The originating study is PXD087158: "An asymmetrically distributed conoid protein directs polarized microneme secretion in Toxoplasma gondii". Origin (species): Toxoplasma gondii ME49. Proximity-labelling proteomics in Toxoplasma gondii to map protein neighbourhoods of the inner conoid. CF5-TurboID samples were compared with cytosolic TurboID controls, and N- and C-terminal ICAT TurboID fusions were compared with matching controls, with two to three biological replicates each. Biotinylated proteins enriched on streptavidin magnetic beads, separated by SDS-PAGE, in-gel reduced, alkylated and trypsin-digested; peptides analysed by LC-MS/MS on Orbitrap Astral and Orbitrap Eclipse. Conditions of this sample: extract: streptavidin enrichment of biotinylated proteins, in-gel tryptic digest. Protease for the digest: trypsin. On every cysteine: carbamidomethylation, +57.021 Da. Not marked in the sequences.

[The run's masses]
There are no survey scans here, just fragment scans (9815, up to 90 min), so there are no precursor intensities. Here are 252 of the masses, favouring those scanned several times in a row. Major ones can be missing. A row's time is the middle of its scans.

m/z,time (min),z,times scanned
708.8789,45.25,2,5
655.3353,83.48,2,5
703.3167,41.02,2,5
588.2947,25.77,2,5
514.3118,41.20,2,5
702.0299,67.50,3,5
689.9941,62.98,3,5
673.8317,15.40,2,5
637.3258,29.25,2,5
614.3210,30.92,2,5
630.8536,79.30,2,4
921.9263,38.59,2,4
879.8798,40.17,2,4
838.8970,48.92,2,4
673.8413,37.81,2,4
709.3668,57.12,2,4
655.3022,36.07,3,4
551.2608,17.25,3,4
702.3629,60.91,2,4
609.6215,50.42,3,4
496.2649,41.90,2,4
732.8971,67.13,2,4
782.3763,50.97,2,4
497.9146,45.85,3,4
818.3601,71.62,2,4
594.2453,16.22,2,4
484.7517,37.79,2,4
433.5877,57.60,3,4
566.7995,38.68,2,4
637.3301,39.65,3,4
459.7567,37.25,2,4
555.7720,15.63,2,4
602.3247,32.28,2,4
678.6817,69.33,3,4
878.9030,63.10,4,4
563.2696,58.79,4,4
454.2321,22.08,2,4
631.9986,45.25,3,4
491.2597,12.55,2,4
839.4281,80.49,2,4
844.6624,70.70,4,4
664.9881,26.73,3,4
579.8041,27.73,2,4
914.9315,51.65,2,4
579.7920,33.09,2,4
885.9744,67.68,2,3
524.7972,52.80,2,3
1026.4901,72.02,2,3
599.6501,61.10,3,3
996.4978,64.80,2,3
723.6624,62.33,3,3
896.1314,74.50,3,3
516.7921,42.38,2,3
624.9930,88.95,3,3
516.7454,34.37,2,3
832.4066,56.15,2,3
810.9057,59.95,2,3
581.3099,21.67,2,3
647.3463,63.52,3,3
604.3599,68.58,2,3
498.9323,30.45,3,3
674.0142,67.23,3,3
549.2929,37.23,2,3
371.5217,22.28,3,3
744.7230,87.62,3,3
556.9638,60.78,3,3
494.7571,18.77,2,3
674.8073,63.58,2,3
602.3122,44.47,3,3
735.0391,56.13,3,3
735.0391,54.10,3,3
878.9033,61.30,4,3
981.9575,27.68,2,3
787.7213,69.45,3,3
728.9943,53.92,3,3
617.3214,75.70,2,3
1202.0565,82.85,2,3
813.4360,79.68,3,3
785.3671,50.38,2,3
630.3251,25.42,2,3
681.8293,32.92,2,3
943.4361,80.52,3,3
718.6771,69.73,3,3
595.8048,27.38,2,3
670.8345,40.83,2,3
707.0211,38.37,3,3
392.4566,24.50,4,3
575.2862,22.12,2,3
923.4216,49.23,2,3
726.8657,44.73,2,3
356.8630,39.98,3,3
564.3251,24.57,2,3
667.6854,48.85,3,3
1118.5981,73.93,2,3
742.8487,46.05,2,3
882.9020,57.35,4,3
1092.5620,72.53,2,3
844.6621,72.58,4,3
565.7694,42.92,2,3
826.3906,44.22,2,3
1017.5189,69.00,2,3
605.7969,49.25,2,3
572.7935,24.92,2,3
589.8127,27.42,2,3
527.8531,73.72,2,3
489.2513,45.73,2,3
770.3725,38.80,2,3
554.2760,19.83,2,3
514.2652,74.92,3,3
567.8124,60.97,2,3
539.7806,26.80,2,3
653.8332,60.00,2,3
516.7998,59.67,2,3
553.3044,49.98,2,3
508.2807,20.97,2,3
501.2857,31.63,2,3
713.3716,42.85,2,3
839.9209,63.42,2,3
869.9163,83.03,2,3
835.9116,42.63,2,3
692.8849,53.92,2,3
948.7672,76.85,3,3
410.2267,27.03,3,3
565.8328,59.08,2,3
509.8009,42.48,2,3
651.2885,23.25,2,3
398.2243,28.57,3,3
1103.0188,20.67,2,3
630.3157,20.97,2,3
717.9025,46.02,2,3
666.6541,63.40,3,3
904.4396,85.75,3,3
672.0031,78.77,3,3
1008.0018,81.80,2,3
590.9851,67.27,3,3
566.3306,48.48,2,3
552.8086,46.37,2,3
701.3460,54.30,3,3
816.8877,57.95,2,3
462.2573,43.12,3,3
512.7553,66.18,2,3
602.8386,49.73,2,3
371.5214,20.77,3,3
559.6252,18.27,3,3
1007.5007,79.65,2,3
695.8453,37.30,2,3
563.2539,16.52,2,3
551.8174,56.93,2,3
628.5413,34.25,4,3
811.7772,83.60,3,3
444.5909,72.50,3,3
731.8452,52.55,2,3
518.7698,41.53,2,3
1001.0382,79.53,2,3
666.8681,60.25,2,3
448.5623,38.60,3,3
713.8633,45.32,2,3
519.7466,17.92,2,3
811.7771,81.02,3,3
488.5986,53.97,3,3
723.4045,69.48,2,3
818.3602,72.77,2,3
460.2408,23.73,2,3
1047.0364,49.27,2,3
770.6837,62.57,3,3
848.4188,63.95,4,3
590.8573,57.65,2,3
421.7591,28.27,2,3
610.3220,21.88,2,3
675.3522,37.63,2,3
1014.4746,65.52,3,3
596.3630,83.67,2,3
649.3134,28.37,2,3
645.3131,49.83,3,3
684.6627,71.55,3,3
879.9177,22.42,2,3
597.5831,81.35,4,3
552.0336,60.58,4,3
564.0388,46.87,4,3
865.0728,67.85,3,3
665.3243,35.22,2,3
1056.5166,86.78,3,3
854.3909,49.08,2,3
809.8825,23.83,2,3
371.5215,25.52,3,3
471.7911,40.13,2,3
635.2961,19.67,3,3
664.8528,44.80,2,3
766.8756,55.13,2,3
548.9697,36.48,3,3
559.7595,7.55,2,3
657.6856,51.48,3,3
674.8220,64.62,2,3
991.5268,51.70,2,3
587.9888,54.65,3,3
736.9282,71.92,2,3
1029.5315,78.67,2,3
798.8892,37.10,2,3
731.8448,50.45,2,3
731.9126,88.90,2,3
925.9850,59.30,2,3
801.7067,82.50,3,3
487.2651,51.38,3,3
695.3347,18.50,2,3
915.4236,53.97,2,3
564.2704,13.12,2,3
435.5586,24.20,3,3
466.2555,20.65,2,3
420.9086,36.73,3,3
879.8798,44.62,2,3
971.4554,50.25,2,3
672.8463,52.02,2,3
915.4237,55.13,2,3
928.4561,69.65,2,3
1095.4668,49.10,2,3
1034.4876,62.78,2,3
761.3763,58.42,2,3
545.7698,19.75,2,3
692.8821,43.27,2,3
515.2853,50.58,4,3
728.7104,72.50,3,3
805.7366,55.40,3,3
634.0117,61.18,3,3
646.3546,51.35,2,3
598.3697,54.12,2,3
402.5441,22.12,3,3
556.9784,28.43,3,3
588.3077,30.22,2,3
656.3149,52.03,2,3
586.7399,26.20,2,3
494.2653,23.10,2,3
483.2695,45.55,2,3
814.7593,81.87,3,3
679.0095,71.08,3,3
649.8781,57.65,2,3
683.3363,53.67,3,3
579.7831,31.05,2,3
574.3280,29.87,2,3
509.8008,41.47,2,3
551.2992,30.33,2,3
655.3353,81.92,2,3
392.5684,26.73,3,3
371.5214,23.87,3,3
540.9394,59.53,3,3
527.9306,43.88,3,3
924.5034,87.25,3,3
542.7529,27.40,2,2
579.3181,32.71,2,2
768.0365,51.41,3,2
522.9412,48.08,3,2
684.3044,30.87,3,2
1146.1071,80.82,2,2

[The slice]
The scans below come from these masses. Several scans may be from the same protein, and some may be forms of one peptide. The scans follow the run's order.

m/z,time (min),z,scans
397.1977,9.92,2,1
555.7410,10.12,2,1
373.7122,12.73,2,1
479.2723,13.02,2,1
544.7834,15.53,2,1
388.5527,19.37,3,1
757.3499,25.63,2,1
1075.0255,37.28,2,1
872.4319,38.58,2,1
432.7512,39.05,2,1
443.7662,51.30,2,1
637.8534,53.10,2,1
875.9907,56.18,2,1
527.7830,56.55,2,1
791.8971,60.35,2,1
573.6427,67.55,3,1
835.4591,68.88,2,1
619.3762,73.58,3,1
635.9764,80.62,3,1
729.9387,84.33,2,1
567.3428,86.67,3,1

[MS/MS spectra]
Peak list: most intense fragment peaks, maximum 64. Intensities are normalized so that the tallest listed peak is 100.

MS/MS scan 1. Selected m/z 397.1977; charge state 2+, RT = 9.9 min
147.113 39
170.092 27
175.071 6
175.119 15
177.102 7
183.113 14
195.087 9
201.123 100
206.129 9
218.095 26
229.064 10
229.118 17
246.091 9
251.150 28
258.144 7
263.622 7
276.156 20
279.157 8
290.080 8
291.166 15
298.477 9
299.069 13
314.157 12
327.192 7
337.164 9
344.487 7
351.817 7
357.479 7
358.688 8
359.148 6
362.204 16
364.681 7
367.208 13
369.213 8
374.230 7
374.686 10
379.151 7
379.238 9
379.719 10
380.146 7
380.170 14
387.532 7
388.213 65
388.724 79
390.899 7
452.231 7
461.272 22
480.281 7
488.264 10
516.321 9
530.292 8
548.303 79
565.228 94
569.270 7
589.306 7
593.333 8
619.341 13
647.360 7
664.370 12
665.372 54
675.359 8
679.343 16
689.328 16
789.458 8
Interpretation: NMSVASGK [0.99]
Interpreted peaks:
147.113 39 y1
170.092 27 unknown
175.071 6 unknown
175.119 15 unknown
177.102 7 unknown
183.113 14 unknown
195.087 9 unknown
201.123 100 unknown
206.129 9 unknown
218.095 26 a2
229.064 10 b2-NH3
229.118 17 unknown
246.091 9 b2
251.150 28 unknown
258.144 7 internal SVA
263.622 7 unknown
276.156 20 unknown
279.157 8 unknown
290.080 8 unknown
291.166 15 y3
298.477 9 unknown
299.069 13 unknown
314.157 12 unknown
327.192 7 unknown
337.164 9 unknown
344.487 7 unknown
351.817 7 unknown
357.479 7 unknown
358.688 8 unknown
359.148 6 unknown
362.204 16 y4
364.681 7 unknown
367.208 13 unknown
369.213 8 unknown
374.230 7 unknown
374.686 10 unknown
379.151 7 unknown
379.238 9 unknown
379.719 10 unknown
380.146 7 unknown
380.170 14 unknown
387.532 7 unknown
388.213 65 unknown
388.724 79 unknown
390.899 7 unknown
452.231 7 unknown
461.272 22 y5
480.281 7 unknown
488.264 10 unknown
516.321 9 unknown
530.292 8 y6-H2O
548.303 79 y6
565.228 94 unknown
569.270 7 unknown
589.306 7 unknown
593.333 8 unknown
619.341 13 unknown
647.360 7 unknown
664.370 12 unknown
665.372 54 unknown
675.359 8 unknown
679.343 16 y7
689.328 16 unknown
789.458 8 unknown

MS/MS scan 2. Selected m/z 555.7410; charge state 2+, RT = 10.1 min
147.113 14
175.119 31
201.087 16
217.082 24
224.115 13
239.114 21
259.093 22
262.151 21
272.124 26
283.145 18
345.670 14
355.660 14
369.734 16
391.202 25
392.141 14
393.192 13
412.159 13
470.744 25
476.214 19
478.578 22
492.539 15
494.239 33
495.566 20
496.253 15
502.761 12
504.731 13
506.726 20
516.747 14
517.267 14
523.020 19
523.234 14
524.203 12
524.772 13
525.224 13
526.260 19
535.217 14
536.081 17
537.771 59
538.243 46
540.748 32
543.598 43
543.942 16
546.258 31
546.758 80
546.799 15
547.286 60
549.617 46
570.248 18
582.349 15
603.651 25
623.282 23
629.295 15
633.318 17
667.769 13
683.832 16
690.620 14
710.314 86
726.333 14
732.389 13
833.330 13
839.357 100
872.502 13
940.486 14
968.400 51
Interpretation: AAEESETMSR [0.99]
Interpreted peaks:
147.113 14 unknown
175.119 31 y1
201.087 16 unknown
217.082 24 unknown
224.115 13 unknown
239.114 21 unknown
259.093 22 unknown
262.151 21 y2
272.124 26 b3
283.145 18 unknown
345.670 14 unknown
355.660 14 y6 2+
369.734 16 unknown
391.202 25 unknown
392.141 14 unknown
393.192 13 y3
412.159 13 unknown
470.744 25 unknown
476.214 19 unknown
478.578 22 unknown
492.539 15 unknown
494.239 33 y4
495.566 20 unknown
496.253 15 unknown
502.761 12 unknown
504.731 13 unknown
506.726 20 unknown
516.747 14 unknown
517.267 14 unknown
523.020 19 unknown
523.234 14 unknown
524.203 12 unknown
524.772 13 unknown
525.224 13 unknown
526.260 19 unknown
535.217 14 unknown
536.081 17 unknown
537.771 59 unknown
538.243 46 unknown
540.748 32 unknown
543.598 43 unknown
543.942 16 unknown
546.258 31 unknown
546.758 80 unknown
546.799 15 unknown
547.286 60 unknown
549.617 46 unknown
570.248 18 unknown
582.349 15 unknown
603.651 25 unknown
623.282 23 y5
629.295 15 unknown
633.318 17 unknown
667.769 13 unknown
683.832 16 unknown
690.620 14 unknown
710.314 86 y6
726.333 14 unknown
732.389 13 unknown
833.330 13 unknown
839.357 100 y7
872.502 13 unknown
940.486 14 unknown
968.400 51 y8

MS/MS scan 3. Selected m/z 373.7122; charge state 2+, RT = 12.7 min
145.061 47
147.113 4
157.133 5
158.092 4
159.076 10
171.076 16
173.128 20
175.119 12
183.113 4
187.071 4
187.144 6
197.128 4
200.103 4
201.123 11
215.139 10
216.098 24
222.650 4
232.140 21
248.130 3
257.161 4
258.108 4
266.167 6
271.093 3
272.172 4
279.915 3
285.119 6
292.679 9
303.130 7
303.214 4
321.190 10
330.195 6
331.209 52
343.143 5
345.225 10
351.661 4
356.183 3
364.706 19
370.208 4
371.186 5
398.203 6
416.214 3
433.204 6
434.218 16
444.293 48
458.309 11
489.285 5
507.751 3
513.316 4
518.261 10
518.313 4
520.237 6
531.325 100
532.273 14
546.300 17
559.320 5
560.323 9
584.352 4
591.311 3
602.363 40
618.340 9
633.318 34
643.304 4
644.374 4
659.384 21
Interpretation: SGASLVGR [0.99]
Interpreted peaks:
145.061 47 b2
147.113 4 unknown
157.133 5 unknown
158.092 4 y1-NH3
159.076 10 internal AS
171.076 16 unknown
173.128 20 internal SL-CO
175.119 12 y1
183.113 4 internal SL-H2O
187.071 4 unknown
187.144 6 unknown
197.128 4 unknown
200.103 4 unknown
201.123 11 internal SL
215.139 10 unknown
216.098 24 b3
222.650 4 y4 2+
232.140 21 y2
248.130 3 unknown
257.161 4 y5-H2O 2+
258.108 4 unknown
266.167 6 y5 2+
271.093 3 unknown
272.172 4 unknown
279.915 3 unknown
285.119 6 b4-H2O
292.679 9 y6-H2O 2+
303.130 7 b4
303.214 4 unknown
321.190 10 y7-H2O 2+
330.195 6 y7 2+
331.209 52 y3
343.143 5 unknown
345.225 10 unknown
351.661 4 unknown
356.183 3 unknown
364.706 19 prec-H2O 2+
370.208 4 unknown
371.186 5 unknown
398.203 6 b5-H2O
416.214 3 b5
433.204 6 unknown
434.218 16 unknown
444.293 48 y4
458.309 11 unknown
489.285 5 unknown
507.751 3 unknown
513.316 4 y5-H2O
518.261 10 unknown
518.313 4 unknown
520.237 6 unknown
531.325 100 y5
532.273 14 unknown
546.300 17 unknown
559.320 5 unknown
560.323 9 unknown
584.352 4 y6-H2O
591.311 3 unknown
602.363 40 y6
618.340 9 unknown
633.318 34 unknown
643.304 4 unknown
644.374 4 unknown
659.384 21 y7

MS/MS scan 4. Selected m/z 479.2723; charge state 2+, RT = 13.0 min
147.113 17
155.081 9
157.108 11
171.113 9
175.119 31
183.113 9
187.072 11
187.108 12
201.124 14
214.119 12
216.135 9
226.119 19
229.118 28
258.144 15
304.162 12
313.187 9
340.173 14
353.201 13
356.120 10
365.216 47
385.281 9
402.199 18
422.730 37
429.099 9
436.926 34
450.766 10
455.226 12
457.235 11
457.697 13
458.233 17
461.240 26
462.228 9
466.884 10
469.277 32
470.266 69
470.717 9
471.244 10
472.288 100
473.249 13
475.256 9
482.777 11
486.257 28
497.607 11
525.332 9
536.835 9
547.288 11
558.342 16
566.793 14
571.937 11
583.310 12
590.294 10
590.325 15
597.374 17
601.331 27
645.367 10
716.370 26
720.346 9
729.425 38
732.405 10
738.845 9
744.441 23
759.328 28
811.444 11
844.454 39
Interpretation: IDKEPSLR [0.99]
Interpreted peaks:
147.113 17 unknown
155.081 9 unknown
157.108 11 y1-H2O
171.113 9 unknown
175.119 31 y1
183.113 9 unknown
187.072 11 unknown
187.108 12 unknown
201.124 14 a2
214.119 12 unknown
216.135 9 unknown
226.119 19 unknown
229.118 28 b2
258.144 15 internal KE
304.162 12 unknown
313.187 9 unknown
340.173 14 unknown
353.201 13 unknown
356.120 10 unknown
365.216 47 y6 2+
385.281 9 unknown
402.199 18 unknown
422.730 37 y7 2+
429.099 9 unknown
436.926 34 unknown
450.766 10 unknown
455.226 12 unknown
457.235 11 unknown
457.697 13 unknown
458.233 17 unknown
461.240 26 unknown
462.228 9 unknown
466.884 10 unknown
469.277 32 unknown
470.266 69 prec-H2O 2+
470.717 9 unknown
471.244 10 unknown
472.288 100 y4
473.249 13 unknown
475.256 9 unknown
482.777 11 unknown
486.257 28 b4
497.607 11 unknown
525.332 9 unknown
536.835 9 unknown
547.288 11 unknown
558.342 16 unknown
566.793 14 unknown
571.937 11 unknown
583.310 12 b5
590.294 10 unknown
590.325 15 unknown
597.374 17 unknown
601.331 27 y5
645.367 10 unknown
716.370 26 unknown
720.346 9 unknown
729.425 38 y6
732.405 10 unknown
738.845 9 unknown
744.441 23 unknown
759.328 28 unknown
811.444 11 unknown
844.454 39 y7

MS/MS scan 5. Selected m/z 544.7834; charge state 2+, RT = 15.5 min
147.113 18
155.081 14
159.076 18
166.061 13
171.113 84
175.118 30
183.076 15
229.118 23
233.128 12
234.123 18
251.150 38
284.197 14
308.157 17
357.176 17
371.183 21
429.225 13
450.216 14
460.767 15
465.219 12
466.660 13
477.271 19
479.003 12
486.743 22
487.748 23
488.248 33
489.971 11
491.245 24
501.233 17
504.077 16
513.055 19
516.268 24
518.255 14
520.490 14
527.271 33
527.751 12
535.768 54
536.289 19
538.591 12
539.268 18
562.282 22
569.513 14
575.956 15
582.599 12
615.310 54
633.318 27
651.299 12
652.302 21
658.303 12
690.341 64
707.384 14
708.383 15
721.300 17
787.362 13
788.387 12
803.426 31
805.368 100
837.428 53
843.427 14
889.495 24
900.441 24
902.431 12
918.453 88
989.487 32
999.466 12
Interpretation: VALDGAASEQK [0.99]
Interpreted peaks:
147.113 18 y1
155.081 14 unknown
159.076 18 internal AS
166.061 13 unknown
171.113 84 b2
175.118 30 unknown
183.076 15 unknown
229.118 23 internal LD
233.128 12 unknown
234.123 18 unknown
251.150 38 unknown
284.197 14 b3
308.157 17 y6-H2O 2+
357.176 17 internal ALDG
371.183 21 unknown
429.225 13 unknown
450.216 14 unknown
460.767 15 unknown
465.219 12 unknown
466.660 13 unknown
477.271 19 unknown
479.003 12 unknown
486.743 22 unknown
487.748 23 unknown
488.248 33 unknown
489.971 11 unknown
491.245 24 y4
501.233 17 unknown
504.077 16 unknown
513.055 19 unknown
516.268 24 unknown
518.255 14 unknown
520.490 14 unknown
527.271 33 unknown
527.751 12 unknown
535.768 54 unknown
536.289 19 unknown
538.591 12 unknown
539.268 18 unknown
562.282 22 y5
569.513 14 unknown
575.956 15 unknown
582.599 12 unknown
615.310 54 y6-H2O
633.318 27 y6
651.299 12 unknown
652.302 21 unknown
658.303 12 unknown
690.341 64 y7
707.384 14 unknown
708.383 15 unknown
721.300 17 unknown
787.362 13 y8-H2O
788.387 12 unknown
803.426 31 unknown
805.368 100 y8
837.428 53 unknown
843.427 14 unknown
889.495 24 unknown
900.441 24 y9-H2O
902.431 12 unknown
918.453 88 y9
989.487 32 y10
999.466 12 unknown

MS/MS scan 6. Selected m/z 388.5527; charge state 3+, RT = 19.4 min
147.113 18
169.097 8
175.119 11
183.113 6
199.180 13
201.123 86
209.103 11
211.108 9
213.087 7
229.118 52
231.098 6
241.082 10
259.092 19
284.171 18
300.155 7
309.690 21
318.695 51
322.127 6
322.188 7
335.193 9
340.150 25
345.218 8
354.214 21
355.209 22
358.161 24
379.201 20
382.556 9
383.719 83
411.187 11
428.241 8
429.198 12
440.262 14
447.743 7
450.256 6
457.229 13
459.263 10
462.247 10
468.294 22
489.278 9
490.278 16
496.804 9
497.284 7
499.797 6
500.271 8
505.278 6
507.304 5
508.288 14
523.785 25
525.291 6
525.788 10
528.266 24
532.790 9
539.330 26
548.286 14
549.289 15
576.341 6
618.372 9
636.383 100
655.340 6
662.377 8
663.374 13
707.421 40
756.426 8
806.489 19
Interpretation: VEEVAPALAHK [0.99]
Interpreted peaks:
147.113 18 y1
169.097 8 internal AP
175.119 11 unknown
183.113 6 unknown
199.180 13 unknown
201.123 86 a2
209.103 11 internal AH
211.108 9 b2-H2O
213.087 7 unknown
229.118 52 b2
231.098 6 internal EE-CO
241.082 10 internal EE-H2O
259.092 19 internal EE
284.171 18 y2
300.155 7 internal EVA
309.690 21 unknown
318.695 51 y6 2+
322.127 6 unknown
322.188 7 internal LAH
335.193 9 unknown
340.150 25 b3-H2O
345.218 8 unknown
354.214 21 y7 2+
355.209 22 y3
358.161 24 b3
379.201 20 unknown
382.556 9 unknown
383.719 83 unknown
411.187 11 unknown
428.241 8 unknown
429.198 12 internal EEVA
440.262 14 unknown
447.743 7 unknown
450.256 6 unknown
457.229 13 b4
459.263 10 y9-H2O 2+
462.247 10 unknown
468.294 22 y4
489.278 9 unknown
490.278 16 internal PALAH
496.804 9 unknown
497.284 7 unknown
499.797 6 unknown
500.271 8 b10-H2O 2+
505.278 6 unknown
507.304 5 unknown
508.288 14 unknown
523.785 25 y10-H2O 2+
525.291 6 unknown
525.788 10 unknown
528.266 24 b5
532.790 9 y10 2+
539.330 26 y5
548.286 14 unknown
549.289 15 unknown
576.341 6 unknown
618.372 9 unknown
636.383 100 y6
655.340 6 unknown
662.377 8 unknown
663.374 13 unknown
707.421 40 y7
756.426 8 unknown
806.489 19 y8

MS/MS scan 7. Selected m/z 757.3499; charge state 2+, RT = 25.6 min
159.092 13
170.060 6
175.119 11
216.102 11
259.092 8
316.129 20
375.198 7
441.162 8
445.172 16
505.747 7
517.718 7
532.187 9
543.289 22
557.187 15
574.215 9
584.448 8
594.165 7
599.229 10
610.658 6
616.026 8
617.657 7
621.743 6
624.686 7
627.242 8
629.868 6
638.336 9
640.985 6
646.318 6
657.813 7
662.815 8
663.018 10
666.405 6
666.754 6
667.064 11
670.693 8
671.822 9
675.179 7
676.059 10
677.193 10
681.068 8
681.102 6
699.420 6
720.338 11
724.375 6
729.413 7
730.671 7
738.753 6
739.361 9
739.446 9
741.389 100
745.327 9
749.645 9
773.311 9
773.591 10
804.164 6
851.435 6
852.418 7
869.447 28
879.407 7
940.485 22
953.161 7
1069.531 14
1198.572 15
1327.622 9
Interpretation: WEEEAQPTPAAER [0.99]
Interpreted peaks:
159.092 13 W immonium
170.060 6 unknown
175.119 11 y1
216.102 11 unknown
259.092 8 internal EE
316.129 20 b2
375.198 7 y3
441.162 8 unknown
445.172 16 b3
505.747 7 unknown
517.718 7 unknown
532.187 9 unknown
543.289 22 y5
557.187 15 unknown
574.215 9 b4
584.448 8 unknown
594.165 7 unknown
599.229 10 unknown
610.658 6 unknown
616.026 8 unknown
617.657 7 unknown
621.743 6 unknown
624.686 7 unknown
627.242 8 b5-H2O
629.868 6 unknown
638.336 9 unknown
640.985 6 unknown
646.318 6 unknown
657.813 7 unknown
662.815 8 unknown
663.018 10 unknown
666.405 6 unknown
666.754 6 unknown
667.064 11 unknown
670.693 8 unknown
671.822 9 unknown
675.179 7 unknown
676.059 10 unknown
677.193 10 unknown
681.068 8 unknown
681.102 6 unknown
699.420 6 unknown
720.338 11 unknown
724.375 6 unknown
729.413 7 unknown
730.671 7 unknown
738.753 6 unknown
739.361 9 unknown
739.446 9 unknown
741.389 100 y7
745.327 9 unknown
749.645 9 unknown
773.311 9 b6
773.591 10 unknown
804.164 6 unknown
851.435 6 y8-H2O
852.418 7 y8-NH3
869.447 28 y8
879.407 7 unknown
940.485 22 y9
953.161 7 unknown
1069.531 14 y10
1198.572 15 y11
1327.622 9 y12

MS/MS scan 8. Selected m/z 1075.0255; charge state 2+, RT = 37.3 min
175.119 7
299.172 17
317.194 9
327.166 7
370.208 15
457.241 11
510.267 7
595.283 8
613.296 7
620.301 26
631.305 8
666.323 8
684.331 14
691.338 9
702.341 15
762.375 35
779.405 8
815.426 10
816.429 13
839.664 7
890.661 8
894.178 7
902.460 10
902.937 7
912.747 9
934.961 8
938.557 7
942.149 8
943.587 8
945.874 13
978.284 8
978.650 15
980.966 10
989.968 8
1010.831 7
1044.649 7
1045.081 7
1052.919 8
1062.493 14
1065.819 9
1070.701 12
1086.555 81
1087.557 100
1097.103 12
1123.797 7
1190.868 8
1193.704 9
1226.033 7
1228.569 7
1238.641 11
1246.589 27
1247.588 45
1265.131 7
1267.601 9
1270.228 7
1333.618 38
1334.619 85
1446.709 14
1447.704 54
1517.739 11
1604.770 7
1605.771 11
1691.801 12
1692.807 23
Interpretation: AVQASSSALSCPGAVAASSEAAR via the M+1 peak [0.90]
Interpreted peaks:
175.119 7 y1
299.172 17 b3
317.194 9 y3
327.166 7 unknown
370.208 15 b4
457.241 11 b5
510.267 7 unknown
595.283 8 unknown
613.296 7 b7-H2O
620.301 26 y6
631.305 8 b7
666.323 8 unknown
684.331 14 b8-H2O
691.338 9 y7
702.341 15 b8
762.375 35 y8
779.405 8 unknown
815.426 10 b9
816.429 13 b9 iso1
839.664 7 unknown
890.661 8 unknown
894.178 7 unknown
902.460 10 b10
902.937 7 unknown
912.747 9 unknown
934.961 8 unknown
938.557 7 unknown
942.149 8 unknown
943.587 8 unknown
945.874 13 unknown
978.284 8 unknown
978.650 15 unknown
980.966 10 unknown
989.968 8 unknown
1010.831 7 unknown
1044.649 7 unknown
1045.081 7 unknown
1052.919 8 unknown
1062.493 14 b11
1065.819 9 unknown
1070.701 12 unknown
1086.555 81 y12
1087.557 100 y12 iso1
1097.103 12 unknown
1123.797 7 unknown
1190.868 8 unknown
1193.704 9 unknown
1226.033 7 unknown
1228.569 7 y13-H2O
1238.641 11 unknown
1246.589 27 y13
1247.588 45 y13 iso1
1265.131 7 unknown
1267.601 9 unknown
1270.228 7 unknown
1333.618 38 y14
1334.619 85 y14 iso1
1446.709 14 y15
1447.704 54 y15 iso1
1517.739 11 y16
1604.770 7 y17
1605.771 11 y17 iso1
1691.801 12 y18
1692.807 23 y18 iso1

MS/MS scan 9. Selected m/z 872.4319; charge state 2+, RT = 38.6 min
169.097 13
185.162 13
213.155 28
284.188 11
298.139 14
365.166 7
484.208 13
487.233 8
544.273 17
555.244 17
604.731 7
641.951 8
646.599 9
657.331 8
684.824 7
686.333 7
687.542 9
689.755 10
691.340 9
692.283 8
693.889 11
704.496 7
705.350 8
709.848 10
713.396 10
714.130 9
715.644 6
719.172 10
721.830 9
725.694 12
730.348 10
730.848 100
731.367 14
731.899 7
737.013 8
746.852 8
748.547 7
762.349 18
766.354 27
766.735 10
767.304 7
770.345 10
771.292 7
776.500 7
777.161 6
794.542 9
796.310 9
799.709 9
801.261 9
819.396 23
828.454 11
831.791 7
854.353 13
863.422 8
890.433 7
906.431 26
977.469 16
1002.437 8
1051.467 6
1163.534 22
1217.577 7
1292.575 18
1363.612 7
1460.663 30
Interpretation: VLAPAEGEASGAFGPGGEK [0.99]
Interpreted peaks:
169.097 13 internal AP
185.162 13 a2
213.155 28 unknown
284.188 11 unknown
298.139 14 internal PAE
365.166 7 unknown
484.208 13 unknown
487.233 8 unknown
544.273 17 y6
555.244 17 internal PAEGEA
604.731 7 unknown
641.951 8 unknown
646.599 9 unknown
657.331 8 unknown
684.824 7 unknown
686.333 7 unknown
687.542 9 unknown
689.755 10 unknown
691.340 9 y7
692.283 8 unknown
693.889 11 unknown
704.496 7 unknown
705.350 8 unknown
709.848 10 unknown
713.396 10 unknown
714.130 9 unknown
715.644 6 unknown
719.172 10 unknown
721.830 9 y16-H2O 2+
725.694 12 unknown
730.348 10 unknown
730.848 100 unknown
731.367 14 unknown
731.899 7 unknown
737.013 8 unknown
746.852 8 unknown
748.547 7 unknown
762.349 18 unknown
766.354 27 y17 2+
766.735 10 unknown
767.304 7 unknown
770.345 10 unknown
771.292 7 unknown
776.500 7 unknown
777.161 6 unknown
794.542 9 unknown
796.310 9 unknown
799.709 9 unknown
801.261 9 unknown
819.396 23 y9
828.454 11 unknown
831.791 7 unknown
854.353 13 unknown
863.422 8 prec-H2O 2+
890.433 7 unknown
906.431 26 y10
977.469 16 y11
1002.437 8 unknown
1051.467 6 unknown
1163.534 22 y13
1217.577 7 unknown
1292.575 18 y14
1363.612 7 y15
1460.663 30 y16

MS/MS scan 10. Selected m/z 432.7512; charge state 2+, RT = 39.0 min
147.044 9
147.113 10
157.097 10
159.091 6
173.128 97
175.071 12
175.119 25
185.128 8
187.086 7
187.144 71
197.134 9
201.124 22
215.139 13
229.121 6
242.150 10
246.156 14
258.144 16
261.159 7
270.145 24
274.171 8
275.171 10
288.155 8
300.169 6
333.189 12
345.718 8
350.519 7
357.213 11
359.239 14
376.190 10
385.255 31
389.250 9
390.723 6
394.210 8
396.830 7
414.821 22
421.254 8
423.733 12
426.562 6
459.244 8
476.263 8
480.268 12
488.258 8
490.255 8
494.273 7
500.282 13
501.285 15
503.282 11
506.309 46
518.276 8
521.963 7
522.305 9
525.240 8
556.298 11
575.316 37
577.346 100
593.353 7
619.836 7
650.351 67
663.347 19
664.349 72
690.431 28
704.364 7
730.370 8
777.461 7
Interpretation: SSIAFLAR [0.99]
Interpreted peaks:
147.044 9 unknown
147.113 10 unknown
157.097 10 unknown
159.091 6 unknown
173.128 97 unknown
175.071 12 b2
175.119 25 y1
185.128 8 unknown
187.086 7 unknown
187.144 71 unknown
197.134 9 unknown
201.124 22 unknown
215.139 13 unknown
229.121 6 unknown
242.150 10 unknown
246.156 14 y2
258.144 16 unknown
261.159 7 unknown
270.145 24 b3-H2O
274.171 8 unknown
275.171 10 unknown
288.155 8 b3
300.169 6 unknown
333.189 12 unknown
345.718 8 y6 2+
350.519 7 unknown
357.213 11 unknown
359.239 14 y3
376.190 10 unknown
385.255 31 unknown
389.250 9 unknown
390.723 6 unknown
394.210 8 unknown
396.830 7 unknown
414.821 22 unknown
421.254 8 unknown
423.733 12 unknown
426.562 6 unknown
459.244 8 unknown
476.263 8 unknown
480.268 12 unknown
488.258 8 unknown
490.255 8 unknown
494.273 7 unknown
500.282 13 unknown
501.285 15 unknown
503.282 11 unknown
506.309 46 y4
518.276 8 unknown
521.963 7 unknown
522.305 9 unknown
525.240 8 unknown
556.298 11 unknown
575.316 37 unknown
577.346 100 y5
593.353 7 unknown
619.836 7 unknown
650.351 67 unknown
663.347 19 unknown
664.349 72 unknown
690.431 28 y6
704.364 7 unknown
730.370 8 unknown
777.461 7 y7

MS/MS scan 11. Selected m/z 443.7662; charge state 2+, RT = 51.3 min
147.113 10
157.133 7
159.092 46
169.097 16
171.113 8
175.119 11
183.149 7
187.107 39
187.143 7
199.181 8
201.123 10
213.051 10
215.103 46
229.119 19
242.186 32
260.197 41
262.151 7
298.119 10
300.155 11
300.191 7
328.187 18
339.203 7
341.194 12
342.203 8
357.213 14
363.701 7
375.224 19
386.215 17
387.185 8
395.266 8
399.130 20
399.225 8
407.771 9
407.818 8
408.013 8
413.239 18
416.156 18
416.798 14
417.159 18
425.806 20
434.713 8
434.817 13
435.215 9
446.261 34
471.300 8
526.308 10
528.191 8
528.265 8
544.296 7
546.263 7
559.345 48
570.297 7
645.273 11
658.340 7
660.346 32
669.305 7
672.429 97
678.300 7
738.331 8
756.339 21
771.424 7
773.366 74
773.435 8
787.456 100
Interpretation: VDLLADIK [0.99]
Interpreted peaks:
147.113 10 y1
157.133 7 unknown
159.092 46 unknown
169.097 16 unknown
171.113 8 unknown
175.119 11 unknown
183.149 7 unknown
187.107 39 a2
187.143 7 unknown
199.181 8 unknown
201.123 10 internal DL-CO
213.051 10 unknown
215.103 46 b2
229.119 19 internal DL
242.186 32 y2-H2O
260.197 41 y2
262.151 7 unknown
298.119 10 unknown
300.155 11 internal LAD
300.191 7 a3
328.187 18 b3
339.203 7 unknown
341.194 12 unknown
342.203 8 internal DLL
357.213 14 y3-H2O
363.701 7 unknown
375.224 19 y3
386.215 17 unknown
387.185 8 unknown
395.266 8 unknown
399.130 20 unknown
399.225 8 unknown
407.771 9 unknown
407.818 8 unknown
408.013 8 unknown
413.239 18 internal DLLA
416.156 18 unknown
416.798 14 unknown
417.159 18 unknown
425.806 20 unknown
434.713 8 unknown
434.817 13 unknown
435.215 9 unknown
446.261 34 y4
471.300 8 unknown
526.308 10 unknown
528.191 8 unknown
528.265 8 unknown
544.296 7 unknown
546.263 7 unknown
559.345 48 y5
570.297 7 unknown
645.273 11 unknown
658.340 7 unknown
660.346 32 unknown
669.305 7 unknown
672.429 97 y6
678.300 7 unknown
738.331 8 unknown
756.339 21 unknown
771.424 7 unknown
773.366 74 unknown
773.435 8 unknown
787.456 100 y7

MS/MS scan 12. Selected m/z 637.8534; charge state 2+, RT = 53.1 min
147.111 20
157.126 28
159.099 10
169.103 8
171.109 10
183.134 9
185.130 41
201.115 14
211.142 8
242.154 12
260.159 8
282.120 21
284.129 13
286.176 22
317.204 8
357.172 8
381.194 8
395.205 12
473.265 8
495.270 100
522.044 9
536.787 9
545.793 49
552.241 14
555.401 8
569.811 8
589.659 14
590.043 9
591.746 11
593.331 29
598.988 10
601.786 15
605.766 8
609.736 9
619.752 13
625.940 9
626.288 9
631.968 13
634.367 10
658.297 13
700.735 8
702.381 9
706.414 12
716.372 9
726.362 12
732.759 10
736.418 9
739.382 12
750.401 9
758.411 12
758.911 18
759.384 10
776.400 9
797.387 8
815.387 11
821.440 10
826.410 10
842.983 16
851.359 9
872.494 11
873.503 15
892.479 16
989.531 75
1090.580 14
Interpretation: AITPADLPTTFK [0.99]
Interpreted peaks:
147.111 20 y1
157.126 28 unknown
159.099 10 unknown
169.103 8 unknown
171.109 10 unknown
183.134 9 unknown
185.130 41 b2
201.115 14 unknown
211.142 8 unknown
242.154 12 unknown
260.159 8 unknown
282.120 21 unknown
284.129 13 unknown
286.176 22 b3
317.204 8 unknown
357.172 8 unknown
381.194 8 unknown
395.205 12 unknown
473.265 8 unknown
495.270 100 y9 2+
522.044 9 unknown
536.787 9 y10-H2O 2+
545.793 49 y10 2+
552.241 14 unknown
555.401 8 unknown
569.811 8 unknown
589.659 14 unknown
590.043 9 unknown
591.746 11 unknown
593.331 29 y5
598.988 10 unknown
601.786 15 unknown
605.766 8 unknown
609.736 9 unknown
619.752 13 unknown
625.940 9 unknown
626.288 9 unknown
631.968 13 unknown
634.367 10 unknown
658.297 13 unknown
700.735 8 unknown
702.381 9 unknown
706.414 12 y6
716.372 9 unknown
726.362 12 unknown
732.759 10 unknown
736.418 9 unknown
739.382 12 unknown
750.401 9 unknown
758.411 12 unknown
758.911 18 unknown
759.384 10 unknown
776.400 9 unknown
797.387 8 unknown
815.387 11 unknown
821.440 10 y7
826.410 10 unknown
842.983 16 unknown
851.359 9 unknown
872.494 11 unknown
873.503 15 unknown
892.479 16 y8
989.531 75 y9
1090.580 14 y10

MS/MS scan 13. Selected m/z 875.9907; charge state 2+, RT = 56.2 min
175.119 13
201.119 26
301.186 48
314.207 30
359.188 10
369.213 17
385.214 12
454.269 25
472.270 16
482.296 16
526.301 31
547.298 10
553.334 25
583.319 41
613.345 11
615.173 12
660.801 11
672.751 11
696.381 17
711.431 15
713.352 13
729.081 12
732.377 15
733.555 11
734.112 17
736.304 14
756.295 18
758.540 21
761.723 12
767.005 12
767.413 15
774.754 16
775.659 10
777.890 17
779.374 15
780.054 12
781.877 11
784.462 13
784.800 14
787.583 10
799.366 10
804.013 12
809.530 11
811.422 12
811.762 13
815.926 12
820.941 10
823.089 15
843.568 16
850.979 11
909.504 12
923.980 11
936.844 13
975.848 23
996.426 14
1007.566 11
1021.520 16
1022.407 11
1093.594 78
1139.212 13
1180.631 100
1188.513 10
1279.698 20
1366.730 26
Interpretation: SLLASVSPSAAALGPGAPGK [0.99]
Interpreted peaks:
175.119 13 unknown
201.119 26 b2
301.186 48 y3
314.207 30 b3
359.188 10 unknown
369.213 17 unknown
385.214 12 unknown
454.269 25 b5-H2O
472.270 16 b5
482.296 16 unknown
526.301 31 y6
547.298 10 y13 2+
553.334 25 b6-H2O
583.319 41 y7
613.345 11 unknown
615.173 12 unknown
660.801 11 unknown
672.751 11 unknown
696.381 17 unknown
711.431 15 unknown
713.352 13 unknown
729.081 12 unknown
732.377 15 unknown
733.555 11 unknown
734.112 17 unknown
736.304 14 unknown
756.295 18 unknown
758.540 21 unknown
761.723 12 unknown
767.005 12 unknown
767.413 15 y18-NH3 2+
774.754 16 unknown
775.659 10 unknown
777.890 17 unknown
779.374 15 unknown
780.054 12 unknown
781.877 11 unknown
784.462 13 unknown
784.800 14 unknown
787.583 10 unknown
799.366 10 unknown
804.013 12 unknown
809.530 11 unknown
811.422 12 unknown
811.762 13 unknown
815.926 12 unknown
820.941 10 unknown
823.089 15 unknown
843.568 16 unknown
850.979 11 unknown
909.504 12 y11
923.980 11 unknown
936.844 13 unknown
975.848 23 unknown
996.426 14 unknown
1007.566 11 unknown
1021.520 16 unknown
1022.407 11 unknown
1093.594 78 y13
1139.212 13 unknown
1180.631 100 y14
1188.513 10 unknown
1279.698 20 y15
1366.730 26 y16

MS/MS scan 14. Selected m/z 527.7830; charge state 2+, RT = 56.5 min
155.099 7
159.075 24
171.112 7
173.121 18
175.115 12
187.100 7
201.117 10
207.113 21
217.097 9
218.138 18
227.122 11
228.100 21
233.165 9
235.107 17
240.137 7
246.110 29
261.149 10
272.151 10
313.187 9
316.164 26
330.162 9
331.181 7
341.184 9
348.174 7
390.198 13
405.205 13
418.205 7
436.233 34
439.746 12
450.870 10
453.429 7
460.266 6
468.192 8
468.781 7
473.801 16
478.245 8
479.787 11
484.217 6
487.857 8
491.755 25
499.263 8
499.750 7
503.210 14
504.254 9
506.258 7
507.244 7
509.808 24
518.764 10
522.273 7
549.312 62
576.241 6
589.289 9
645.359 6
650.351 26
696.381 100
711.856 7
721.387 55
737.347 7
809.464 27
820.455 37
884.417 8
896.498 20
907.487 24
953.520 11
Interpretation: FSVAFLGDAK [0.99]
Interpreted peaks:
155.099 7 unknown
159.075 24 unknown
171.112 7 unknown
173.121 18 unknown
175.115 12 unknown
187.100 7 unknown
201.117 10 unknown
207.113 21 a2
217.097 9 b2-H2O
218.138 18 unknown
227.122 11 unknown
228.100 21 unknown
233.165 9 unknown
235.107 17 b2
240.137 7 unknown
246.110 29 unknown
261.149 10 unknown
272.151 10 unknown
313.187 9 unknown
316.164 26 b3-H2O
330.162 9 unknown
331.181 7 unknown
341.184 9 unknown
348.174 7 unknown
390.198 13 y4
405.205 13 unknown
418.205 7 unknown
436.233 34 unknown
439.746 12 unknown
450.870 10 unknown
453.429 7 unknown
460.266 6 unknown
468.192 8 unknown
468.781 7 unknown
473.801 16 unknown
478.245 8 unknown
479.787 11 unknown
484.217 6 unknown
487.857 8 unknown
491.755 25 unknown
499.263 8 unknown
499.750 7 unknown
503.210 14 unknown
504.254 9 unknown
506.258 7 unknown
507.244 7 unknown
509.808 24 unknown
518.764 10 unknown
522.273 7 unknown
549.312 62 unknown
576.241 6 unknown
589.289 9 unknown
645.359 6 unknown
650.351 26 y6
696.381 100 unknown
711.856 7 unknown
721.387 55 y7
737.347 7 unknown
809.464 27 unknown
820.455 37 y8
884.417 8 unknown
896.498 20 unknown
907.487 24 y9
953.520 11 unknown

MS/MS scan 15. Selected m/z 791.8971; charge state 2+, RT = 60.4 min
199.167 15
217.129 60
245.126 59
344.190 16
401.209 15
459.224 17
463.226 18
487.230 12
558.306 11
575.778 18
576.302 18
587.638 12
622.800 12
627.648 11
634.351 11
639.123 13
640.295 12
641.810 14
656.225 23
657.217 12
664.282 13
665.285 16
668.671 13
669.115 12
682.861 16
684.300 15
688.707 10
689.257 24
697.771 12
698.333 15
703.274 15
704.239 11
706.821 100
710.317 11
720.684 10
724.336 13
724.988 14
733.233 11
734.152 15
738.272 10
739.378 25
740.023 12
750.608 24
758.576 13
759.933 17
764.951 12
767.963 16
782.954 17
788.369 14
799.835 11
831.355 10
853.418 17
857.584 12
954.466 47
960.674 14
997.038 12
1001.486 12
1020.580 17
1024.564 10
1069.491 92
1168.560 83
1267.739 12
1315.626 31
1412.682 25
Interpretation: GIPFVDTNYINSSR [0.99]
Interpreted peaks:
199.167 15 unknown
217.129 60 unknown
245.126 59 y2-NH3
344.190 16 unknown
401.209 15 unknown
459.224 17 internal PFVD
463.226 18 y4
487.230 12 unknown
558.306 11 y5-H2O
575.778 18 y10-H2O 2+
576.302 18 unknown
587.638 12 unknown
622.800 12 unknown
627.648 11 unknown
634.351 11 unknown
639.123 13 unknown
640.295 12 unknown
641.810 14 unknown
656.225 23 unknown
657.217 12 unknown
664.282 13 unknown
665.285 16 unknown
668.671 13 unknown
669.115 12 unknown
682.861 16 unknown
684.300 15 unknown
688.707 10 unknown
689.257 24 unknown
697.771 12 unknown
698.333 15 y12-NH3 2+
703.274 15 unknown
704.239 11 unknown
706.821 100 unknown
710.317 11 unknown
720.684 10 unknown
724.336 13 unknown
724.988 14 unknown
733.233 11 unknown
734.152 15 unknown
738.272 10 unknown
739.378 25 y6
740.023 12 unknown
750.608 24 unknown
758.576 13 unknown
759.933 17 unknown
764.951 12 unknown
767.963 16 unknown
782.954 17 unknown
788.369 14 unknown
799.835 11 unknown
831.355 10 unknown
853.418 17 y7
857.584 12 unknown
954.466 47 y8
960.674 14 unknown
997.038 12 unknown
1001.486 12 unknown
1020.580 17 unknown
1024.564 10 unknown
1069.491 92 y9
1168.560 83 y10
1267.739 12 unknown
1315.626 31 y11
1412.682 25 y12

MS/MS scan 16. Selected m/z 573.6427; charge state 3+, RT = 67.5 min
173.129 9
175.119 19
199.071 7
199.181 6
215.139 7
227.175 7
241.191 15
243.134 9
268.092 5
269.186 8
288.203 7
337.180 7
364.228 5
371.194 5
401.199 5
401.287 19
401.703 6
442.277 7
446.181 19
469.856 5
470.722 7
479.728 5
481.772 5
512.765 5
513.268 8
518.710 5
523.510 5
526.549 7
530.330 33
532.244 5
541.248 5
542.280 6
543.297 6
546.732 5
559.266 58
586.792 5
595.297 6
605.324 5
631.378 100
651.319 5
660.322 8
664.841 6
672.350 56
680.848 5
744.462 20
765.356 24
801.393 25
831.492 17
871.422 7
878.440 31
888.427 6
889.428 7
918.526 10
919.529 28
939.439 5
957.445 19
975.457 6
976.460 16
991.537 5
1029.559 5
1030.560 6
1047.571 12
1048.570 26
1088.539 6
Interpretation: RCELIESSITELLR [0.99]
Interpreted peaks:
173.129 9 unknown
175.119 19 y1
199.071 7 unknown
199.181 6 internal LI-CO
215.139 7 internal IT
227.175 7 internal LI
241.191 15 unknown
243.134 9 internal EL
268.092 5 unknown
269.186 8 unknown
288.203 7 y2
337.180 7 unknown
364.228 5 unknown
371.194 5 unknown
401.199 5 b6 2+
401.287 19 y3
401.703 6 unknown
442.277 7 unknown
446.181 19 b3
469.856 5 unknown
470.722 7 unknown
479.728 5 unknown
481.772 5 unknown
512.765 5 unknown
513.268 8 unknown
518.710 5 unknown
523.510 5 unknown
526.549 7 unknown
530.330 33 y4
532.244 5 unknown
541.248 5 unknown
542.280 6 unknown
543.297 6 unknown
546.732 5 unknown
559.266 58 b4
586.792 5 unknown
595.297 6 b10 2+
605.324 5 unknown
631.378 100 y5
651.319 5 unknown
660.322 8 unknown
664.841 6 unknown
672.350 56 b5
680.848 5 unknown
744.462 20 y6
765.356 24 unknown
801.393 25 b6
831.492 17 y7
871.422 7 unknown
878.440 31 unknown
888.427 6 b7
889.428 7 unknown
918.526 10 y8
919.529 28 unknown
939.439 5 unknown
957.445 19 b8-H2O
975.457 6 b8
976.460 16 unknown
991.537 5 unknown
1029.559 5 y9-H2O
1030.560 6 y9-H2O iso1
1047.571 12 y9
1048.570 26 unknown
1088.539 6 b9

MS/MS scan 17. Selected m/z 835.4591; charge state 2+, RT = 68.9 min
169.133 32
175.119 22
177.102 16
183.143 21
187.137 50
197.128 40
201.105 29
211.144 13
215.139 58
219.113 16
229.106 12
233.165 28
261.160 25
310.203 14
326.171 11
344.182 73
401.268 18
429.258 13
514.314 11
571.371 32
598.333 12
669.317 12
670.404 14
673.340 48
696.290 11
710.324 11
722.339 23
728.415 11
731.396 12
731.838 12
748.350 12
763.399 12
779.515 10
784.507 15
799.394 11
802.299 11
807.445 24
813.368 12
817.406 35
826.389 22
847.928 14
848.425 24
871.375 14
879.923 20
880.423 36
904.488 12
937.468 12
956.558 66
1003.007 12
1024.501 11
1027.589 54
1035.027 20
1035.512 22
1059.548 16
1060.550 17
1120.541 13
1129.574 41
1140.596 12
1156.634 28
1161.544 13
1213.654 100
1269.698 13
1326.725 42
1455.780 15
Interpretation: TLEIGEAGDNVGILLR [0.99]
Interpreted peaks:
169.133 32 unknown
175.119 22 y1
177.102 16 unknown
183.143 21 unknown
187.137 50 unknown
197.128 40 b2-H2O
201.105 29 unknown
211.144 13 unknown
215.139 58 b2
219.113 16 unknown
229.106 12 unknown
233.165 28 unknown
261.160 25 unknown
310.203 14 unknown
326.171 11 b3-H2O
344.182 73 b3
401.268 18 unknown
429.258 13 unknown
514.314 11 unknown
571.371 32 unknown
598.333 12 unknown
669.317 12 unknown
670.404 14 unknown
673.340 48 unknown
696.290 11 unknown
710.324 11 unknown
722.339 23 unknown
728.415 11 unknown
731.396 12 unknown
731.838 12 unknown
748.350 12 unknown
763.399 12 unknown
779.515 10 unknown
784.507 15 y7
799.394 11 unknown
802.299 11 unknown
807.445 24 unknown
813.368 12 unknown
817.406 35 unknown
826.389 22 unknown
847.928 14 unknown
848.425 24 unknown
871.375 14 unknown
879.923 20 unknown
880.423 36 unknown
904.488 12 unknown
937.468 12 unknown
956.558 66 y9
1003.007 12 unknown
1024.501 11 unknown
1027.589 54 y10
1035.027 20 unknown
1035.512 22 unknown
1059.548 16 unknown
1060.550 17 unknown
1120.541 13 unknown
1129.574 41 unknown
1140.596 12 unknown
1156.634 28 y11
1161.544 13 unknown
1213.654 100 y12
1269.698 13 unknown
1326.725 42 unknown
1455.780 15 y14

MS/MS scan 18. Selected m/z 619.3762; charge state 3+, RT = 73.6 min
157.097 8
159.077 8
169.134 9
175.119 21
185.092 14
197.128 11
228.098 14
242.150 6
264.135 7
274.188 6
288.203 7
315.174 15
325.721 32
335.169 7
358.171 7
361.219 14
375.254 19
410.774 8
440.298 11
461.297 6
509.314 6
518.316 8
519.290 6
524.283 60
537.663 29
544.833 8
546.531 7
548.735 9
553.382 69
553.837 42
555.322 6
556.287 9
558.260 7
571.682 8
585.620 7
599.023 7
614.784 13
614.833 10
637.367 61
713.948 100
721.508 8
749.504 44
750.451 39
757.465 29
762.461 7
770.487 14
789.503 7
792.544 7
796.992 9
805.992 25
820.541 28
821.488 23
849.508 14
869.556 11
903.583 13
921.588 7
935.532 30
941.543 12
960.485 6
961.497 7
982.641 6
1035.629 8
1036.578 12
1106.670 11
Interpretation: RGLLLPVATNALLYSVR [0.99]
Interpreted peaks:
157.097 8 unknown
159.077 8 unknown
169.134 9 internal PV-CO
175.119 21 y1
185.092 14 unknown
197.128 11 internal PV
228.098 14 unknown
242.150 6 unknown
264.135 7 unknown
274.188 6 y2
288.203 7 unknown
315.174 15 unknown
325.721 32 b6 2+
335.169 7 unknown
358.171 7 internal ATNA
361.219 14 y3
375.254 19 b7 2+
410.774 8 b8 2+
440.298 11 b4
461.297 6 b9 2+
509.314 6 b10-H2O 2+
518.316 8 b10 2+
519.290 6 unknown
524.283 60 y4
537.663 29 unknown
544.833 8 b11-H2O 2+
546.531 7 unknown
548.735 9 unknown
553.382 69 b5
553.837 42 b11 2+
555.322 6 unknown
556.287 9 unknown
558.260 7 unknown
571.682 8 unknown
585.620 7 unknown
599.023 7 unknown
614.784 13 unknown
614.833 10 unknown
637.367 61 y5
713.948 100 unknown
721.508 8 a7
749.504 44 b7
750.451 39 y6
757.465 29 unknown
762.461 7 unknown
770.487 14 unknown
789.503 7 unknown
792.544 7 a8
796.992 9 unknown
805.992 25 unknown
820.541 28 b8
821.488 23 y7
849.508 14 unknown
869.556 11 unknown
903.583 13 b9-H2O
921.588 7 b9
935.532 30 y8
941.543 12 unknown
960.485 6 unknown
961.497 7 unknown
982.641 6 unknown
1035.629 8 b10
1036.578 12 y9
1106.670 11 b11

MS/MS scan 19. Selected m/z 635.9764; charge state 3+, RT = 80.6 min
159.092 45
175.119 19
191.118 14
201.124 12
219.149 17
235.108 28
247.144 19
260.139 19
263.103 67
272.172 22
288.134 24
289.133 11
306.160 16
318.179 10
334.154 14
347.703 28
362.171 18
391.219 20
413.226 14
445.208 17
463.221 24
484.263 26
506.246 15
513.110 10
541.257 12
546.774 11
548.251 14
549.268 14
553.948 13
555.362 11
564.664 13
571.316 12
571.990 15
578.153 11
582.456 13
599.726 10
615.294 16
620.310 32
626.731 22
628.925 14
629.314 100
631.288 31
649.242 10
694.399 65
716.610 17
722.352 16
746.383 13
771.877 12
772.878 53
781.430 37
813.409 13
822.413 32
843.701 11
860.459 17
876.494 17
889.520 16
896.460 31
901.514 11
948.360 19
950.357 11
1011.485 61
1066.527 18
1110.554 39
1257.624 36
Interpretation: FDVTWFVDDSPLAHTR [0.99]
Interpreted peaks:
159.092 45 W immonium
175.119 19 y1
191.118 14 unknown
201.124 12 internal VT
219.149 17 internal FV-CO
235.108 28 a2
247.144 19 internal FV
260.139 19 internal TW-CO
263.103 67 b2
272.172 22 unknown
288.134 24 internal TW
289.133 11 unknown
306.160 16 internal WF-CO
318.179 10 unknown
334.154 14 internal WF
347.703 28 y6 2+
362.171 18 b3
391.219 20 y7 2+
413.226 14 y3
445.208 17 b4-H2O
463.221 24 b4
484.263 26 y4
506.246 15 y9 2+
513.110 10 unknown
541.257 12 unknown
546.774 11 y10-H2O 2+
548.251 14 internal WFVD
549.268 14 unknown
553.948 13 unknown
555.362 11 unknown
564.664 13 unknown
571.316 12 unknown
571.990 15 unknown
578.153 11 unknown
582.456 13 unknown
599.726 10 unknown
615.294 16 unknown
620.310 32 y11-H2O 2+
626.731 22 unknown
628.925 14 unknown
629.314 100 y11 2+
631.288 31 b5-H2O
649.242 10 unknown
694.399 65 y6
716.610 17 unknown
722.352 16 y12 2+
746.383 13 unknown
771.877 12 unknown
772.878 53 y13 2+
781.430 37 y7
813.409 13 y14-H2O 2+
822.413 32 y14 2+
843.701 11 unknown
860.459 17 unknown
876.494 17 unknown
889.520 16 unknown
896.460 31 y8
901.514 11 unknown
948.360 19 unknown
950.357 11 unknown
1011.485 61 y9
1066.527 18 unknown
1110.554 39 y10
1257.624 36 y11

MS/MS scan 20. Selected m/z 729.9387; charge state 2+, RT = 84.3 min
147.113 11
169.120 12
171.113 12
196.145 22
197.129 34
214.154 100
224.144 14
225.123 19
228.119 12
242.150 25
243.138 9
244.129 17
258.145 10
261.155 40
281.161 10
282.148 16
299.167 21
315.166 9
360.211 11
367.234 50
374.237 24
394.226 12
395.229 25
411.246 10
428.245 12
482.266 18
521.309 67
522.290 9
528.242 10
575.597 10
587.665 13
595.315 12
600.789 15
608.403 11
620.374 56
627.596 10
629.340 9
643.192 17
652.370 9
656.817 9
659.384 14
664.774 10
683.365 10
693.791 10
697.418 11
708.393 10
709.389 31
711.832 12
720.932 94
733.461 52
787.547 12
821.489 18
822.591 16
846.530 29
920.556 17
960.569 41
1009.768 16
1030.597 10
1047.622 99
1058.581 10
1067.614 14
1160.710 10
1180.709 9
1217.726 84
Interpretation: QIGISNIIVFLNK [0.99]
Interpreted peaks:
147.113 11 y1
169.120 12 unknown
171.113 12 internal IG
196.145 22 unknown
197.129 34 unknown
214.154 100 a2
224.144 14 b2-H2O
225.123 19 b2-NH3
228.119 12 unknown
242.150 25 b2
243.138 9 unknown
244.129 17 y2-NH3
258.145 10 internal GIS
261.155 40 y2
281.161 10 b3-H2O
282.148 16 b3-NH3
299.167 21 b3
315.166 9 internal ISN
360.211 11 unknown
367.234 50 y6 2+
374.237 24 y3
394.226 12 unknown
395.229 25 b4-NH3
411.246 10 unknown
428.245 12 unknown
482.266 18 b5-NH3
521.309 67 y4
522.290 9 unknown
528.242 10 unknown
575.597 10 unknown
587.665 13 unknown
595.315 12 b6-H2O
600.789 15 unknown
608.403 11 unknown
620.374 56 y5
627.596 10 unknown
629.340 9 unknown
643.192 17 unknown
652.370 9 unknown
656.817 9 unknown
659.384 14 unknown
664.774 10 unknown
683.365 10 unknown
693.791 10 unknown
697.418 11 unknown
708.393 10 b7-H2O
709.389 31 b7-NH3
711.832 12 unknown
720.932 94 prec-H2O 2+
733.461 52 y6
787.547 12 unknown
821.489 18 b8-H2O
822.591 16 unknown
846.530 29 unknown
920.556 17 b9-H2O
960.569 41 unknown
1009.768 16 unknown
1030.597 10 y9-NH3
1047.622 99 y9
1058.581 10 unknown
1067.614 14 b10-H2O
1160.710 10 y10
1180.709 9 b11-H2O
1217.726 84 y11

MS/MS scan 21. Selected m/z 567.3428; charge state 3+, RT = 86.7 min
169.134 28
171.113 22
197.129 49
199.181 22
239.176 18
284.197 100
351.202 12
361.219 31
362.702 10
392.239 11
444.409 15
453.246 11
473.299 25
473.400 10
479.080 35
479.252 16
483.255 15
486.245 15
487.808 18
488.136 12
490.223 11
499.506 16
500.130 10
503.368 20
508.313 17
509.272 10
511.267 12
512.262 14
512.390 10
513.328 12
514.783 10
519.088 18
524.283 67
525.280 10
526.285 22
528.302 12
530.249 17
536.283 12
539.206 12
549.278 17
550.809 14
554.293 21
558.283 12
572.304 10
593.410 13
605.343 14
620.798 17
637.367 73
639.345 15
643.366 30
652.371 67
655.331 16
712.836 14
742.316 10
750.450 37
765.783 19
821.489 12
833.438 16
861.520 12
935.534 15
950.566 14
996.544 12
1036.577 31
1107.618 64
Compared with scan 18, this peptide measures about 156.10 Da lighter. Recurring here: scan 18's y3, y4, y5, y6, y7, y8 and y9. Shifted by that mass: that scan's b4 to 284.20 (b3 here), b11 to 950.57 (b10 here).
Interpretation: GLLLPVATNALLYSVR [0.99]
Interpreted peaks:
169.134 28 internal PV-CO
171.113 22 b2
197.129 49 internal PV
199.181 22 unknown
239.176 18 unknown
284.197 100 b3
351.202 12 unknown
361.219 31 y3
362.702 10 unknown
392.239 11 unknown
444.409 15 unknown
453.246 11 unknown
473.299 25 unknown
473.400 10 unknown
479.080 35 unknown
479.252 16 unknown
483.255 15 internal PVATN
486.245 15 unknown
487.808 18 unknown
488.136 12 unknown
490.223 11 unknown
499.506 16 unknown
500.130 10 unknown
503.368 20 unknown
508.313 17 unknown
509.272 10 unknown
511.267 12 unknown
512.262 14 unknown
512.390 10 unknown
513.328 12 unknown
514.783 10 unknown
519.088 18 unknown
524.283 67 y4
525.280 10 unknown
526.285 22 unknown
528.302 12 unknown
530.249 17 unknown
536.283 12 unknown
539.206 12 unknown
549.278 17 unknown
550.809 14 unknown
554.293 21 internal PVATNA
558.283 12 unknown
572.304 10 unknown
593.410 13 unknown
605.343 14 unknown
620.798 17 unknown
637.367 73 y5
639.345 15 unknown
643.366 30 y12-H2O 2+
652.371 67 y12 2+
655.331 16 unknown
712.836 14 unknown
742.316 10 unknown
750.450 37 y6
765.783 19 unknown
821.489 12 y7
833.438 16 unknown
861.520 12 b9-H2O
935.534 15 y8
950.566 14 b10
996.544 12 unknown
1036.577 31 y9
1107.618 64 y10

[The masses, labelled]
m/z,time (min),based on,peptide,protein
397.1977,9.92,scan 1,NMSVASGK,Kelch repeat-containing protein (A0A125YP46)
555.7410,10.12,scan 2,AAEESETMSR,"CCR4-Not complex component, Not1 protein (S8F3L0)"
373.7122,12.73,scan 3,SGASLVGR,Kelch repeat-containing protein (A0A125YP46)
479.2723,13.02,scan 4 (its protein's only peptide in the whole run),IDKEPSLR,"Phosphatidylserine decarboxylase proenzyme, mitochondrial (S8F0R8) (rests on one peptide)"
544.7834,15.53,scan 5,VALDGAASEQK,AP2X1
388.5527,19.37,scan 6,VEEVAPALAHK,"CCR4-Not complex component, Not1 protein (S8F3L0)"
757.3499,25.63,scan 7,WEEEAQPTPAAER,AP2X1
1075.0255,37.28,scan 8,AVQASSSALSCPGAVAASSEAAR via the M+1 peak,G protein gamma domain-containing protein (S8FDT0)
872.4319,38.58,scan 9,VLAPAEGEASGAFGPGGEK,AP2X1
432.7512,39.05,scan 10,SSIAFLAR,RNA-splicing ligase RtcB homolog (A0A125YNQ5)
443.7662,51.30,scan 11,VDLLADIK,"CCR4-Not complex component, Not1 protein (S8F3L0)"
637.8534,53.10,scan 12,AITPADLPTTFK,"CCR4-Not complex component, Not1 protein (S8F3L0)"
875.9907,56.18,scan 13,SLLASVSPSAAALGPGAPGK,AP2X1
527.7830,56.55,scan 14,FSVAFLGDAK,AP2X1
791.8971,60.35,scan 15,GIPFVDTNYINSSR,"CCR4-Not complex component, Not1 protein (S8F3L0)"
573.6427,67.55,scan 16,RCELIESSITELLR,Kelch repeat-containing protein (A0A125YP46)
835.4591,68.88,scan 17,TLEIGEAGDNVGILLR,tufA
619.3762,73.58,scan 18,RGLLLPVATNALLYSVR,AP2X1
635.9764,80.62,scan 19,FDVTWFVDDSPLAHTR,AP2X1
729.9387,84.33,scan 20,QIGISNIIVFLNK,tufA
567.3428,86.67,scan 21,GLLLPVATNALLYSVR,AP2X1

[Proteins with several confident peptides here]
- Scans 1, 3 and 16: 3 peptides of Kelch repeat-containing protein (TGME49_229000, A0A125YP46). These scans cover residues 226-233, 520-527 and 579-592 of its 620 residues.
- Scans 2, 6, 11, 12 and 15: 5 peptides of CCR4-Not complex component, Not1 protein (TGME49_291140, S8F3L0). These scans cover residues 1254-1267, 1596-1606, 1727-1738, 1981-1990 and 2320-2327 of its 2562 residues.
- Scans 5, 7, 9, 13, 14, 18, 19 and 21: 8 peptides of AP2 domain transcription factor AP2X-1 (AP2X1, S8G6D4). These scans cover residues 436-455, 574-592, 648-663, 825-841, 843-853, 958-970 and 1013-1022 of its 1292 residues.
- Scans 17 and 20: 2 peptides of Elongation factor Tu, apicoplast (tufA, Q9TMM9). These scans cover residues 125-137 and 267-282 of its 401 residues.